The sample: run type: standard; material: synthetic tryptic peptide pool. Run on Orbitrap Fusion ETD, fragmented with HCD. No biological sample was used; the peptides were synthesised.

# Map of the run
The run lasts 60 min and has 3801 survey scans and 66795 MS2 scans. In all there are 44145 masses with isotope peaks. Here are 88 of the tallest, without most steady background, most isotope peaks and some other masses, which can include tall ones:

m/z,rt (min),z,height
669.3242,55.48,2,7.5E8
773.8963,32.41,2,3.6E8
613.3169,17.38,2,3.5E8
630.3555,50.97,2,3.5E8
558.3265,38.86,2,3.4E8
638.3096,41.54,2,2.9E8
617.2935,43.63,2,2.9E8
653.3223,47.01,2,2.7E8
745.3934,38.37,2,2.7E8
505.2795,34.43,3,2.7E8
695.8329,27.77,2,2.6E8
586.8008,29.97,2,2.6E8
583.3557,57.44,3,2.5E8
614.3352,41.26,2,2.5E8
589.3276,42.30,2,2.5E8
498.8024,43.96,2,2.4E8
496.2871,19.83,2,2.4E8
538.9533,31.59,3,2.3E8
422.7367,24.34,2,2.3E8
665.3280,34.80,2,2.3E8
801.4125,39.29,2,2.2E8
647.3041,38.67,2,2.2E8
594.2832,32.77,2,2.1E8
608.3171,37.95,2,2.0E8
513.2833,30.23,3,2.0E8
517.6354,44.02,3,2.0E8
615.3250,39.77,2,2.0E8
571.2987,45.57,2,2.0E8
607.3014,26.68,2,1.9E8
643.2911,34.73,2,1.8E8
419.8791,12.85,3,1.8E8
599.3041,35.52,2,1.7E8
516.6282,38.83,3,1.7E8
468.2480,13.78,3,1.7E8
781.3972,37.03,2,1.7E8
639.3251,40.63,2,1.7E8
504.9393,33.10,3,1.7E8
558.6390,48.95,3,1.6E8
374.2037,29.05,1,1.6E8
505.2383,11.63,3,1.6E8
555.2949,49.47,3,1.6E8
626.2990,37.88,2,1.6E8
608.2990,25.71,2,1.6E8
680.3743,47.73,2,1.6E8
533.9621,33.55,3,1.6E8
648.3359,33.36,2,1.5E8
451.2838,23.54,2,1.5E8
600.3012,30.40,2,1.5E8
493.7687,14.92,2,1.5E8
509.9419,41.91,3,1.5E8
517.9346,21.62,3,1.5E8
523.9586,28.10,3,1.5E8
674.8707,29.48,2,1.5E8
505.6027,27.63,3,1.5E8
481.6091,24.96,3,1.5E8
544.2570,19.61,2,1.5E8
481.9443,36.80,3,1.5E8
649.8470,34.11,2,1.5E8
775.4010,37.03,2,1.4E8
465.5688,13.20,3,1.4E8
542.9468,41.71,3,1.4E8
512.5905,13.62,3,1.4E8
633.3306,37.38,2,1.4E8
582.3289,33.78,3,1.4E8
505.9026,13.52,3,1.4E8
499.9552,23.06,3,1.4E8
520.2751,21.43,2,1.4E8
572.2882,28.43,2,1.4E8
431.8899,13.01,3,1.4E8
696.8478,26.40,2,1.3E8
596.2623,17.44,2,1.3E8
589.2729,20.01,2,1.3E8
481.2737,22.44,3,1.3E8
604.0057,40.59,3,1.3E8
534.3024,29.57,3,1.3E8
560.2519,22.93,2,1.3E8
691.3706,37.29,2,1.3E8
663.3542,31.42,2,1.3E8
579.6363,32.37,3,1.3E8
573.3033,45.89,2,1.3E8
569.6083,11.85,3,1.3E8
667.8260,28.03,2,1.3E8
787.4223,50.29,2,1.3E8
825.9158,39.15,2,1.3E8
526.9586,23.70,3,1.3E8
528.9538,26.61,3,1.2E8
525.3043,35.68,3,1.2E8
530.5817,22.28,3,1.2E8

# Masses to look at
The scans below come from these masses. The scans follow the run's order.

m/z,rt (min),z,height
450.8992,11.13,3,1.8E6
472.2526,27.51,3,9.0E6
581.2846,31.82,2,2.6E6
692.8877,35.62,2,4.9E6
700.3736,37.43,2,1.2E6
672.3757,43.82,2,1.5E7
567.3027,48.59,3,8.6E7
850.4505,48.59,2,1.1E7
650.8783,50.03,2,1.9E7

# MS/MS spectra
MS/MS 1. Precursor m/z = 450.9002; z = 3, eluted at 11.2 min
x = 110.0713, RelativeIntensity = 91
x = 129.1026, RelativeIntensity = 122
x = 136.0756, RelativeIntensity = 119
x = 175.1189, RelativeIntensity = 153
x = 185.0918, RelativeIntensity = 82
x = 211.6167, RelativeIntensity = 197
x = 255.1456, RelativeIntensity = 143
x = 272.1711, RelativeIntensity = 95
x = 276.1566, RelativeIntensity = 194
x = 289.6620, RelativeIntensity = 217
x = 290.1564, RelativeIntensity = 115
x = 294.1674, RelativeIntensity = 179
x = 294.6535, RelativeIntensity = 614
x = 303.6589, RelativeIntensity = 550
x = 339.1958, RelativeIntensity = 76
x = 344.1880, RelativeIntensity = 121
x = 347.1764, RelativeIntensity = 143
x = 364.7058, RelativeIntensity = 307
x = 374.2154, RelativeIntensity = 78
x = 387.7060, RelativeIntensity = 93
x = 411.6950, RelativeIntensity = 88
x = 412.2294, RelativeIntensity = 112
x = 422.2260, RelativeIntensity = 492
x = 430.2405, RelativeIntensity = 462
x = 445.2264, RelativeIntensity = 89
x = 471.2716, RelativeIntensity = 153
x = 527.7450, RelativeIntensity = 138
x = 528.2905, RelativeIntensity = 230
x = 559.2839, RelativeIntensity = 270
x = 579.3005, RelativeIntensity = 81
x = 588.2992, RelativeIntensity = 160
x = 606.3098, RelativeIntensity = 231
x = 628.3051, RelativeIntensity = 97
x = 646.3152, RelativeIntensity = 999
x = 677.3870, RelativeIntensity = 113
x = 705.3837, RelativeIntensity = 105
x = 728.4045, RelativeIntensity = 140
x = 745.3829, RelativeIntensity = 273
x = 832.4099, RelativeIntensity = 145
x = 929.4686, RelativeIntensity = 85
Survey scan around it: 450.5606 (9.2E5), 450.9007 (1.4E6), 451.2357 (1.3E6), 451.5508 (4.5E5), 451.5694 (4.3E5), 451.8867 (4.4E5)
Labelled peaks:
y1 175.1189
y2 272.1711
y4 430.2405
y5 559.2839
y6 646.3152
y7 745.3829
y8 832.4099
y9 929.4686
b2 294.1674
b3 422.2260
b3(2+) 211.6167
b5 606.3098
b5(2+) 303.6589
b6 705.3837
y2-NH3 255.1456
y4-H2O 412.2294
y6-H2O 628.3051
b2-H2O 276.1566
b5-H2O 588.2992
b5-H2O(2+) 294.6535
b6-H2O(2+) 344.1880
b7-H2O(2+) 387.7060
a6 677.3870
precursor-NH3(3+) 445.2264
int. PS 185.0918
imm(H) 110.0713
Leading candidate: RHQPSVSEGTPR
Est. probability: 99%
Other contenders: nothing close

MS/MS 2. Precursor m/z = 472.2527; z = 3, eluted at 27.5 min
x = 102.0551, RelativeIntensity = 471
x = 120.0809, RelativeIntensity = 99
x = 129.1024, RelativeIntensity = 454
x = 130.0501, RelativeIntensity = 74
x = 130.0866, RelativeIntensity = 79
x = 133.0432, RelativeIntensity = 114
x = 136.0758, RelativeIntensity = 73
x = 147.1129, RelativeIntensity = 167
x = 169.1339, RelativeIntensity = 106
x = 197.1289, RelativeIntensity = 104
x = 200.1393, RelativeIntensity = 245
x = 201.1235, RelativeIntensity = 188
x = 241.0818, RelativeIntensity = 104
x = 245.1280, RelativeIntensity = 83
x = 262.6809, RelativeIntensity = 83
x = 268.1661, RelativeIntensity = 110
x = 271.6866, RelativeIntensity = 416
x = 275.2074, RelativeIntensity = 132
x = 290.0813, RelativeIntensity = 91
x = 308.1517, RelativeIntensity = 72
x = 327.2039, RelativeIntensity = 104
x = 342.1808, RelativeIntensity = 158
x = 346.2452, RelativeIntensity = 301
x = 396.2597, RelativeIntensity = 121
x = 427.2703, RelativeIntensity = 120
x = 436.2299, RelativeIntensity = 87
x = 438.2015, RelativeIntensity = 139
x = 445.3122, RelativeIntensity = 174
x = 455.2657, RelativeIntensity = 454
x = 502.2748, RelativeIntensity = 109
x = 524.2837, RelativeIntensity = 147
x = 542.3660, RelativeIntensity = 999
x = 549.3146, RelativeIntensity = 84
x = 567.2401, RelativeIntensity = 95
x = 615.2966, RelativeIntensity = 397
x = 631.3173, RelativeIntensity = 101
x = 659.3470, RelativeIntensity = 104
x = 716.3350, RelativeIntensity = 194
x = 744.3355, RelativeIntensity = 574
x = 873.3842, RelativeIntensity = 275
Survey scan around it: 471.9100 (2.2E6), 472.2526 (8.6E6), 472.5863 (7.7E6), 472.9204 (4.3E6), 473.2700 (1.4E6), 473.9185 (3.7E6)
Labelled peaks:
y1 147.1129
y2 275.2074
y3 346.2452
y4 445.3122
y5 542.3660
y5(2+) 271.6866
y11(2+) 659.3470
b3 342.1808
b4 455.2657
b5 615.2966
b6 744.3355
b7 873.3842
y1-H2O 129.1024
y1-NH3 130.0866
y6-H2O(2+) 327.2039
a4 427.2703
a6 716.3350
int. PV-CO 169.1339
int. PV 197.1289
int. AK 200.1393
int. PF 245.1280
int. PVA 268.1661
int. C[Carbamidomethyl]E 290.0813
int. PVAK 396.2597
imm(E) 102.0551
imm(F) 120.0809
imm(C(cam)) 133.0432
Leading candidate: PPFIC[Carbamidomethyl]EEPVAKK
Est. probability: 99%
Other contenders: nothing close

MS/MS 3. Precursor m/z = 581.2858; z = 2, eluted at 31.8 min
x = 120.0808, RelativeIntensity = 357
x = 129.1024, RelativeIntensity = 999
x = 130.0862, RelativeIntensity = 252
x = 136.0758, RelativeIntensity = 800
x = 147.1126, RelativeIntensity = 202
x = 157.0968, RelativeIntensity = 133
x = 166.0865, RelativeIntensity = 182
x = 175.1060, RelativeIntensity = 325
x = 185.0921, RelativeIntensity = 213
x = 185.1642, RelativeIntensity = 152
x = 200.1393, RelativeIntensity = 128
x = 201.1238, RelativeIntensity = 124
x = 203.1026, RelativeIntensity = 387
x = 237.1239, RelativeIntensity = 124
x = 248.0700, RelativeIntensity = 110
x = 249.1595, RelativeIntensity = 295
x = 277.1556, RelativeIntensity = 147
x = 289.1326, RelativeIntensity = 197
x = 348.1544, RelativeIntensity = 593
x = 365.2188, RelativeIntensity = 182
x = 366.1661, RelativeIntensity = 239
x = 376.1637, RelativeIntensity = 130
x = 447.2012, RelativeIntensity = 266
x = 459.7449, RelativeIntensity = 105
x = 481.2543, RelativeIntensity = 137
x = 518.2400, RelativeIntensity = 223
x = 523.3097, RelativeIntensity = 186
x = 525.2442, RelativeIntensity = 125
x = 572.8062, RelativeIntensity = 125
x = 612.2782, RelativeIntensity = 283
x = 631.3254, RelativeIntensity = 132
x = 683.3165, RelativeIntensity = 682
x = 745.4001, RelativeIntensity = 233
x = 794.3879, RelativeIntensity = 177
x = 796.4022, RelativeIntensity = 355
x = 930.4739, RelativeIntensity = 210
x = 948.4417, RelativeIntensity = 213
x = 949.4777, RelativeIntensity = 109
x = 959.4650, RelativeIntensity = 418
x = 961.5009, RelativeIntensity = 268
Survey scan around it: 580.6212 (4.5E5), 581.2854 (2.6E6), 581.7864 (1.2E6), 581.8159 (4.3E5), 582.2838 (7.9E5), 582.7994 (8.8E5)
Labelled peaks:
y1 166.0865
y2 237.1239
y3 365.2188
y4 525.2442
y5 612.2782
y6 683.3165
y7 796.4022
y8 959.4650
b2 203.1026
b3 366.1661
b2-H2O 185.0921
b3-H2O 348.1544
a2 175.1060
int. KA 200.1393
int. SC[Carbamidomethyl] 248.0700
int. YL-CO 249.1595
int. YL 277.1556
int. C[Carbamidomethyl]K 289.1326
int. SC[Carbamidomethyl]K 376.1637
int. ASC[Carbamidomethyl]K 447.2012
imm(F) 120.0808
imm(Y) 136.0758
Leading candidate: TTYLASC[Carbamidomethyl]KAF
Est. probability: 99%
Other contenders: nothing close

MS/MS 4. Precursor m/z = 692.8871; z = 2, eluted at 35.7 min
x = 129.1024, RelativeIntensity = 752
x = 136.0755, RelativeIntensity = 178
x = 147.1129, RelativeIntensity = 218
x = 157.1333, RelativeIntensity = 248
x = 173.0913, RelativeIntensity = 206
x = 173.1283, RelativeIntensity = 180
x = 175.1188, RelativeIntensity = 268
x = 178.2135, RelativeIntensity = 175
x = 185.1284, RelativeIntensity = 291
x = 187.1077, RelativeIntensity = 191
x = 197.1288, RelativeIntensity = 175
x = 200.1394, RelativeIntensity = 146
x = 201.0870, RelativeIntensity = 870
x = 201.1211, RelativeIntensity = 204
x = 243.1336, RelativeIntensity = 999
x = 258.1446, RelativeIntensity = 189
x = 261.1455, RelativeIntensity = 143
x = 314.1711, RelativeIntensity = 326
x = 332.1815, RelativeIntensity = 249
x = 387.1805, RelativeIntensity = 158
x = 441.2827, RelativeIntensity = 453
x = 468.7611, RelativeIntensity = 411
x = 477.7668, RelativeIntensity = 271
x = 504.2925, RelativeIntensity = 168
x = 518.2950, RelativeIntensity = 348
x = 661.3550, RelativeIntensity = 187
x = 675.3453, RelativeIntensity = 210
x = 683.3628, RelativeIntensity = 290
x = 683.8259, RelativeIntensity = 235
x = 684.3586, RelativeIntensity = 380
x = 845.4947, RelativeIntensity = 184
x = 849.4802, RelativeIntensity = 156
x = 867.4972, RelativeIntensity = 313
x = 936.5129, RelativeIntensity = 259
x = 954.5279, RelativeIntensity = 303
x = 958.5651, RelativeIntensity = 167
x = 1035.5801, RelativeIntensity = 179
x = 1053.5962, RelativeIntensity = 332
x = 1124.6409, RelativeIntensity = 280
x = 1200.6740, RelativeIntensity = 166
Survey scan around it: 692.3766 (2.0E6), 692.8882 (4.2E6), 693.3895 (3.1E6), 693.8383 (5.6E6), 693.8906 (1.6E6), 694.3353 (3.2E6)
Labelled peaks:
y2 261.1455
y3 332.1815
b2 185.1284
b4 441.2827
b8 867.4972
b9 954.5279
b9(2+) 477.7668
b10 1053.5962
b11 1124.6409
y2-H2O 243.1336
y3-H2O 314.1711
b8-H2O 849.4802
b9-H2O 936.5129
b9-H2O(2+) 468.7611
b10-H2O 1035.5801
a2 157.1333
int. AE-CO 173.0913
int. TV-CO 173.1283
int. VS 187.1077
int. AK 200.1394
int. AE 201.0870
int. TV 201.1211
int. SVA 258.1446
Leading candidate: LAKQPETVSVAEL
Est. probability: 99%
Other contenders: nothing close

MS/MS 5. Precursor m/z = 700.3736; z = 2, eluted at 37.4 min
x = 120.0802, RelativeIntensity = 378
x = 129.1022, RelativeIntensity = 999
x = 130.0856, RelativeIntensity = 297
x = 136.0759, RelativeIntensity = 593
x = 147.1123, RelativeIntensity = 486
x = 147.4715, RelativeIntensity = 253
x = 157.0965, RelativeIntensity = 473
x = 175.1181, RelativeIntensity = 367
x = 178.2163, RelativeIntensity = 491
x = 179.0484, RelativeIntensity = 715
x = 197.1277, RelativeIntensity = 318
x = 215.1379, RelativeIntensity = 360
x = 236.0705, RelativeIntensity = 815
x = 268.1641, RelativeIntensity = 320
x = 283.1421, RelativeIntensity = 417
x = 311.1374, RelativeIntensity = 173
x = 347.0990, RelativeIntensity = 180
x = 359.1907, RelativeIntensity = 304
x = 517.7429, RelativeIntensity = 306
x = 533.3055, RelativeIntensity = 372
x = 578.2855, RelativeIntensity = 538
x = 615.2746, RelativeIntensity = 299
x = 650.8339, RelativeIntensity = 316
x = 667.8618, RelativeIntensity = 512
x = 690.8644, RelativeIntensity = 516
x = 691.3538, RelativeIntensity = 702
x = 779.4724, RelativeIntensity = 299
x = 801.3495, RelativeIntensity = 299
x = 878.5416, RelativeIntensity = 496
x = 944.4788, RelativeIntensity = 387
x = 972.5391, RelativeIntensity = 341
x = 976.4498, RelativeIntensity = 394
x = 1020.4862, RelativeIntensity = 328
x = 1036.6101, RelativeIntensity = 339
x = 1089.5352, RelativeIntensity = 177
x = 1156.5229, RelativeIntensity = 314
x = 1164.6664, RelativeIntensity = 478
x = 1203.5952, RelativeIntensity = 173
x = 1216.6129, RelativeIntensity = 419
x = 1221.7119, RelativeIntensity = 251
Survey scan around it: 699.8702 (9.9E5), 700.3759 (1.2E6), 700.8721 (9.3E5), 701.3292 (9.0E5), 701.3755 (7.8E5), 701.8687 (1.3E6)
Labelled peaks:
y1 179.0484
y2 236.0705
y12(2+) 650.8339
b2 197.1277
b3 268.1641
b8 878.5416
b10 1036.6101
b11 1164.6664
y3-NH3 347.0990
Leading candidate: VPADLRLISAQGC[Carbamidomethyl]
Est. probability: 99%
Other contenders: nothing close

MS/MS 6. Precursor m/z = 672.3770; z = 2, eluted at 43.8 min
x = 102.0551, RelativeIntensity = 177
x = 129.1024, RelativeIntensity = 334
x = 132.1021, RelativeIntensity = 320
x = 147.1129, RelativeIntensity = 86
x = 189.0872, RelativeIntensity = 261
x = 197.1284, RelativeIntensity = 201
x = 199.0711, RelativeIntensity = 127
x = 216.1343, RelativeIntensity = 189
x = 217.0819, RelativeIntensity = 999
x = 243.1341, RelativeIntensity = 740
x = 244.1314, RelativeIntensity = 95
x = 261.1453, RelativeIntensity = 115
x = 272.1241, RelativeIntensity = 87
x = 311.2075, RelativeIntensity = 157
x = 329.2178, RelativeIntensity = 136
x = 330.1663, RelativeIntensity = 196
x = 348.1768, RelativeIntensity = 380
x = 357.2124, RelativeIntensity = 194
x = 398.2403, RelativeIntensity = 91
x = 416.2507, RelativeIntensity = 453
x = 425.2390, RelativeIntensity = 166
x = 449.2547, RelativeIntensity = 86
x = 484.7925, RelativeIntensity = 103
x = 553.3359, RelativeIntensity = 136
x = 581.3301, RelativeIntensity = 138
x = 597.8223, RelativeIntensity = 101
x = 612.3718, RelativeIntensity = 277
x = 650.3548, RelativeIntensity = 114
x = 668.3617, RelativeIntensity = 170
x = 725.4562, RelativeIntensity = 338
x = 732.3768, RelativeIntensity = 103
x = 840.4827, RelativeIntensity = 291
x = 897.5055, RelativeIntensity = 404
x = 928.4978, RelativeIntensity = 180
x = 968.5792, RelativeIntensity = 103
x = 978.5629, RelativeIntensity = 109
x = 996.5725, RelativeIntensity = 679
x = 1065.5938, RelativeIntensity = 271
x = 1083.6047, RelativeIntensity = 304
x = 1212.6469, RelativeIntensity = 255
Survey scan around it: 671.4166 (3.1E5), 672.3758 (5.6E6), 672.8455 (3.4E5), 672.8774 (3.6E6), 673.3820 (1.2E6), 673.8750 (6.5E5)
Labelled peaks:
y1 132.1021
y2 261.1453
y3 348.1768
y7 732.3768
y9 928.4978
b2 216.1343
b3 329.2178
b4 416.2507
b6 612.3718
b7 725.4562
b8 840.4827
b9 897.5055
b9(2+) 449.2547
b10 996.5725
b11 1083.6047
b12 1212.6469
y2-H2O 243.1341
y3-H2O 330.1663
b3-H2O 311.2075
b4-H2O 398.2403
b10-H2O 978.5629
b11-H2O 1065.5938
b12-H2O(2+) 597.8223
a10 968.5792
int. SE-CO 189.0872
int. PV 197.1284
int. SE-H2O 199.0711
int. SE 217.0819
int. GVS 244.1314
int. DGV 272.1241
int. PVLD 425.2390
int. PVLDGV 581.3301
imm(E) 102.0551
Leading candidate: SKLSPVLDGVSEL
Est. probability: 99%
Other contenders: nothing close

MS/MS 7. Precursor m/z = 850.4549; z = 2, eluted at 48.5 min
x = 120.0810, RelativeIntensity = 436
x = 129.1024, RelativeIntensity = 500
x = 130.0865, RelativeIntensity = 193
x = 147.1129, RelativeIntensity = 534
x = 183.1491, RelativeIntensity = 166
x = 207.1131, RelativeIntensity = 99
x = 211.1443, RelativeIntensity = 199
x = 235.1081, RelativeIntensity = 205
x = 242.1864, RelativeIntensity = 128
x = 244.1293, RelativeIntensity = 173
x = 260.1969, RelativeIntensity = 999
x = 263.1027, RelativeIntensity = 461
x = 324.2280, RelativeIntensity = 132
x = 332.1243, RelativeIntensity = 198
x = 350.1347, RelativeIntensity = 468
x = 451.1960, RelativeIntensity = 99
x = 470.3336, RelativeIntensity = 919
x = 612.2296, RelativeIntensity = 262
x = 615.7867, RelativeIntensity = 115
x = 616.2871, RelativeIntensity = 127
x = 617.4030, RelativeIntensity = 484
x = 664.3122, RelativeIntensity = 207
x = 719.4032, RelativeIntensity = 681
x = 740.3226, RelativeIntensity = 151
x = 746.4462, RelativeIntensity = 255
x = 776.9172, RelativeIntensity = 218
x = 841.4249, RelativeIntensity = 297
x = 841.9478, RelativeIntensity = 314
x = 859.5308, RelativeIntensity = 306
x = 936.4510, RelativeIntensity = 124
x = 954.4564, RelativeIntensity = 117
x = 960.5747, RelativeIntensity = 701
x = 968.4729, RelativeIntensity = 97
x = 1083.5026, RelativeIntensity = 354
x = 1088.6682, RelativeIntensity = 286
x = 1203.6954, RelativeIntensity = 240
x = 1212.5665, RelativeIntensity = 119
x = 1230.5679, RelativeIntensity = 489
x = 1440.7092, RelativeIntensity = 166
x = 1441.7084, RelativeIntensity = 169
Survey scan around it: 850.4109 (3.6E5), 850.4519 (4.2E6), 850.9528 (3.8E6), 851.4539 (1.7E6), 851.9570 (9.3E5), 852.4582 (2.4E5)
Labelled peaks:
y1 147.1129
y2 260.1969
y4 470.3336
y5 617.4030
y6 746.4462
y7 859.5308
y8 960.5747
y9 1088.6682
y10 1203.6954
y12(2+) 719.4032
y13(2+) 776.9172
b2 263.1027
b3 350.1347
b5 612.2296
b6 740.3226
b8 954.4564
b9 1083.5026
b10 1230.5679
b10(2+) 615.7867
b11(2+) 664.3122
b12 1440.7092
y1-H2O 129.1024
y1-NH3 130.0865
y2-H2O 242.1864
b3-H2O 332.1243
b8-H2O 936.4510
b10-H2O 1212.5665
a2 235.1081
int. PI-CO 183.1491
int. PI 211.1443
int. DK 244.1293
int. PIL 324.2280
imm(F) 120.0810
b10(2+) M+1 616.2871
b12 M+1 1441.7084
Leading candidate: FDSFDKTIEFPILK
Est. probability: 99%
Other contenders: nothing close

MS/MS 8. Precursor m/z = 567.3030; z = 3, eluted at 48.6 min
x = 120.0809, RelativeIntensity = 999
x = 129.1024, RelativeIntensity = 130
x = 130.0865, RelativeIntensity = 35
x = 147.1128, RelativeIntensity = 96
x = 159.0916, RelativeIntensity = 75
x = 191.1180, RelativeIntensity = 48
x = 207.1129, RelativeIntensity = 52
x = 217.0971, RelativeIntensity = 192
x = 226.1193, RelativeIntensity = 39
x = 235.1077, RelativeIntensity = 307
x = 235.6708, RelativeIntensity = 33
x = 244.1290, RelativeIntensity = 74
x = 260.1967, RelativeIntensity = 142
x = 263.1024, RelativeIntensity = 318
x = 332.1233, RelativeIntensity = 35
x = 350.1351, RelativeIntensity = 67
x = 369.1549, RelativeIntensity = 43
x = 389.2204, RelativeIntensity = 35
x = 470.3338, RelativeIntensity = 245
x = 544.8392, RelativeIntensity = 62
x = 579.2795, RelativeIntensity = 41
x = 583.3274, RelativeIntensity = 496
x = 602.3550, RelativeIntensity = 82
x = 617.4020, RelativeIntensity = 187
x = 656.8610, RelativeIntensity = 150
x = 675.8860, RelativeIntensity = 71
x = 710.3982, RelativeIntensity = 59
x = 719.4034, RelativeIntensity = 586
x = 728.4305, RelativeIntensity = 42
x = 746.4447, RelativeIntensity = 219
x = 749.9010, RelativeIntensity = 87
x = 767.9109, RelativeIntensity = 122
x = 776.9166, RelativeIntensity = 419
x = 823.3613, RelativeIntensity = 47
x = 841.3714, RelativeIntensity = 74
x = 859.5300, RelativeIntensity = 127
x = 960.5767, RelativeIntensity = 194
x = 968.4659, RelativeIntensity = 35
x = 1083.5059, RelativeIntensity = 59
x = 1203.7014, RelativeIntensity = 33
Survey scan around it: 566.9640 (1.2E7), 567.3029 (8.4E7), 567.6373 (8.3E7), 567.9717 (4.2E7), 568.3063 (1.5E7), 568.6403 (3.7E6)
The same neutral mass as scan 7, at another charge and at about the same time. Shared peaks include that scan's y4, y5, y6, y7, y8, y10, y12(2+) and y13(2+).
Labelled peaks:
y1 147.1128
y2 260.1967
y4 470.3338
y4(2+) 235.6708
y5 617.4020
y6 746.4447
y7 859.5300
y8 960.5767
y9(2+) 544.8392
y10 1203.7014
y10(2+) 602.3550
y11(2+) 675.8860
y12(2+) 719.4034
y13(2+) 776.9166
b2 263.1024
b3 350.1351
b7 841.3714
b9 1083.5059
y1-H2O 129.1024
y1-NH3 130.0865
y6-H2O 728.4305
y12-H2O(2+) 710.3982
y13-H2O(2+) 767.9109
b3-H2O 332.1233
b7-H2O 823.3613
a2 235.1077
int. DK 244.1290
imm(F) 120.0809
Leading candidate: FDSFDKTIEFPILK
Est. probability: 99%
Other contenders: nothing close

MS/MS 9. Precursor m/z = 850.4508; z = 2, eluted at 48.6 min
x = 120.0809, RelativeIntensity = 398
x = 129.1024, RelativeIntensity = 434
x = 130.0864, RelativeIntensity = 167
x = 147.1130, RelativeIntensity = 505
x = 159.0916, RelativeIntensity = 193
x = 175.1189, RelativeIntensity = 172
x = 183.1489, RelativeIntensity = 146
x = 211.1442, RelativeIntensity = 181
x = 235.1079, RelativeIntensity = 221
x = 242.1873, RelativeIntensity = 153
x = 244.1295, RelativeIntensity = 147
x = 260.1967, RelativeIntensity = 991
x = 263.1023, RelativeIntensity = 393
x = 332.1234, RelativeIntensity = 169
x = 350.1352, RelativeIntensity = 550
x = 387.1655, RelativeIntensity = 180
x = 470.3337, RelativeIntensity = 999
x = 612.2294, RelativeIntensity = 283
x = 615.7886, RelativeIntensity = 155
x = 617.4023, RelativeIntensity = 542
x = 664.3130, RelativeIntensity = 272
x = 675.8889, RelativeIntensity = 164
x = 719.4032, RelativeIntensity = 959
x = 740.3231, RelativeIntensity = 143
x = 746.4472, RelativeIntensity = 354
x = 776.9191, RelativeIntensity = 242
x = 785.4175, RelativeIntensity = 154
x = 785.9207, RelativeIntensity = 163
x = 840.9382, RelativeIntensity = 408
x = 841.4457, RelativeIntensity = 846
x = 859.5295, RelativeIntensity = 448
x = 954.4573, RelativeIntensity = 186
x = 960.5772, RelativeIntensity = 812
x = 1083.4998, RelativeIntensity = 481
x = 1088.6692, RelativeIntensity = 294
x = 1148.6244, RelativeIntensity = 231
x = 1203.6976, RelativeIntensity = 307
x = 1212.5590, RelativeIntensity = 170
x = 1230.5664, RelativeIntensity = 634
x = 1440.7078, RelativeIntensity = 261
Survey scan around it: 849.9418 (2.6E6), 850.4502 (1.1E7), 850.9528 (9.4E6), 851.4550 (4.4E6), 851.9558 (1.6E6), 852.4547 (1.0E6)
Same neutral mass as scan 8, in a different charge state and at about the same time. The peaks in common include that scan's y5, y6, y7, y8, y10, y11(2+), y12(2+) and y13(2+).
Labelled peaks:
y1 147.1130
y2 260.1967
y4 470.3337
y5 617.4023
y6 746.4472
y7 859.5295
y8 960.5772
y9 1088.6692
y10 1203.6976
y11(2+) 675.8889
y12(2+) 719.4032
y13(2+) 776.9191
b2 263.1023
b3 350.1352
b5 612.2294
b6 740.3231
b8 954.4573
b9 1083.4998
b10 1230.5664
b10(2+) 615.7886
b11(2+) 664.3130
b12 1440.7078
y1-H2O 129.1024
y1-NH3 130.0864
y2-H2O 242.1873
b3-H2O 332.1234
b10-H2O 1212.5590
a2 235.1079
precursor-H2O(2+) 841.4457
int. PI-CO 183.1489
int. PI 211.1442
int. DK 244.1295
imm(F) 120.0809
Leading candidate: FDSFDKTIEFPILK
Est. probability: 99%
Other contenders: nothing close

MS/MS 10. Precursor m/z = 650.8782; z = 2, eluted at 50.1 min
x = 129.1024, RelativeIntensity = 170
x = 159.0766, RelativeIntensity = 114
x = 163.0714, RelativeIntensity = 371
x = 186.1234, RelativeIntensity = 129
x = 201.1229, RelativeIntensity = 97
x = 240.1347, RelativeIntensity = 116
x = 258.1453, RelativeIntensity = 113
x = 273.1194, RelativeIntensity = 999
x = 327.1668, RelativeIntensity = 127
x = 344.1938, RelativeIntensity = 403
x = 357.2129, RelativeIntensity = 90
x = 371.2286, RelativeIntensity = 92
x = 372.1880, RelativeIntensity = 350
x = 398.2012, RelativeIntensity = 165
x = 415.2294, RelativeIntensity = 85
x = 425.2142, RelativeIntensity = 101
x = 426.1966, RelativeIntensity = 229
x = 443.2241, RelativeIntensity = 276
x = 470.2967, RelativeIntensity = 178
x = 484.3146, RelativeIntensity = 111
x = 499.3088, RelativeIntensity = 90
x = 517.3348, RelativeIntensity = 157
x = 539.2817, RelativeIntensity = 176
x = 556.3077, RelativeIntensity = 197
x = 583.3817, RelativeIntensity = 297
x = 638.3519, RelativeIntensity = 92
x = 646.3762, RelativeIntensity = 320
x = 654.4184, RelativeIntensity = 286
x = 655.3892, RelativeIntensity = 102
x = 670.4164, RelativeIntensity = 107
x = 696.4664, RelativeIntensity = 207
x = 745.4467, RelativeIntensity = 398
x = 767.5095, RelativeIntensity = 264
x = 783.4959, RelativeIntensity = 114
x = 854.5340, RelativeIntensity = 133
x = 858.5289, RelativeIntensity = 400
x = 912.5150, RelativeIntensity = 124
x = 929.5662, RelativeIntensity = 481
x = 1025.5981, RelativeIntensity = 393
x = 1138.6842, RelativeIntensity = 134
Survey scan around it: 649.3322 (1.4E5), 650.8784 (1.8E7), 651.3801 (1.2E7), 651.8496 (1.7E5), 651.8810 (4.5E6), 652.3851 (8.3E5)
Labelled peaks:
y2 163.0714
y5 517.3348
y6 646.3762
y7 745.4467
y8 858.5289
y9 929.5662
b2 159.0766
b3 273.1194
b4 372.1880
b5 443.2241
b6 556.3077
b9 912.5150
b10 1025.5981
b11 1138.6842
y3-H2O 258.1453
y4-H2O 371.2286
b5-H2O 425.2142
b5-NH3 426.1966
b6-NH3 539.2817
b7-NH3 638.3519
a4 344.1938
a5 415.2294
int. LS 201.1229
int. VEK 357.2129
int. LVEK 470.2967
int. EKLL 484.3146
Leading candidate: TGNVALVEKLLSG
Est. probability: 99%
Other contenders: nothing close

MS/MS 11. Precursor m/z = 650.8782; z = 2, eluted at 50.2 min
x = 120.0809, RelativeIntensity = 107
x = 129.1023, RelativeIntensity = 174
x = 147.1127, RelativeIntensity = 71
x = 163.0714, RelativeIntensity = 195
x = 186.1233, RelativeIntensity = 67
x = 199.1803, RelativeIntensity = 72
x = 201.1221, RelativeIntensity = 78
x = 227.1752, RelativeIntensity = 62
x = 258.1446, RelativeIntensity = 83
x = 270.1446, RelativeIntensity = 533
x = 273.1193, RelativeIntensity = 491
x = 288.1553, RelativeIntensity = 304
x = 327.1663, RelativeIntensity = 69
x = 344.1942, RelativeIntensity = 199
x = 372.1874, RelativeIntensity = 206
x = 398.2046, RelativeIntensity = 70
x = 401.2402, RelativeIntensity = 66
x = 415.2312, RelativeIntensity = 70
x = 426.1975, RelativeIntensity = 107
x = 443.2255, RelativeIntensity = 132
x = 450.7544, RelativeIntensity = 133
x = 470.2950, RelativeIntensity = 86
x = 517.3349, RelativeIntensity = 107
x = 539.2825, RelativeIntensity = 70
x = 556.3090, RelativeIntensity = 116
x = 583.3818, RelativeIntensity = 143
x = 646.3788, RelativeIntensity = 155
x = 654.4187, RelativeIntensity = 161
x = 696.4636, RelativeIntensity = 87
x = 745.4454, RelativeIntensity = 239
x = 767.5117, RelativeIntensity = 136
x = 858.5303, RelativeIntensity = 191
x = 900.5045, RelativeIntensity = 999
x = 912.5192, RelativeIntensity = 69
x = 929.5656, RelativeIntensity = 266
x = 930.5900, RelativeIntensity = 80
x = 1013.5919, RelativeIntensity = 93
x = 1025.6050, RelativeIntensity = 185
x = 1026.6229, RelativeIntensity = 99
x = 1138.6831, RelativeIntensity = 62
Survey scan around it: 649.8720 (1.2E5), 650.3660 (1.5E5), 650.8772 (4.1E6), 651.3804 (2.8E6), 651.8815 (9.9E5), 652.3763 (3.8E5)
The same precursor as scan 10 and at about the same time. Shared peaks include that scan's b10, b11, y2, y5, y6, y7, y8 and y9.
Labelled peaks:
y2 163.0714
y5 517.3349
y6 646.3788
y7 745.4454
y8 858.5303
y9 929.5656
b3 273.1193
b4 372.1874
b5 443.2255
b6 556.3090
b9 912.5192
b10 1025.6050
b11 1138.6831
y3-H2O 258.1446
b5-NH3 426.1975
b6-NH3 539.2825
a4 344.1942
a5 415.2312
int. LL-CO 199.1803
int. LS 201.1221
int. LL 227.1752
int. LVEK 470.2950
b10 M+1 1026.6229
Leading candidate: TGNVALVEKLLSG
Est. probability: 99%
Other contenders: nothing close

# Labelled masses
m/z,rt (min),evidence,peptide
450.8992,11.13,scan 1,RHQPSVSEGTPR
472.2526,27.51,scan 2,PPFIC[Carbamidomethyl]EEPVAKK
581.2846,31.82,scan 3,TTYLASC[Carbamidomethyl]KAF
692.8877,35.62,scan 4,LAKQPETVSVAEL
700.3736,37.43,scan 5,VPADLRLISAQGC[Carbamidomethyl]
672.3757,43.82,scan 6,SKLSPVLDGVSEL
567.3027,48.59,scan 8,FDSFDKTIEFPILK
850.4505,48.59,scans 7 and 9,FDSFDKTIEFPILK
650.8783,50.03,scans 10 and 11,TGNVALVEKLLSG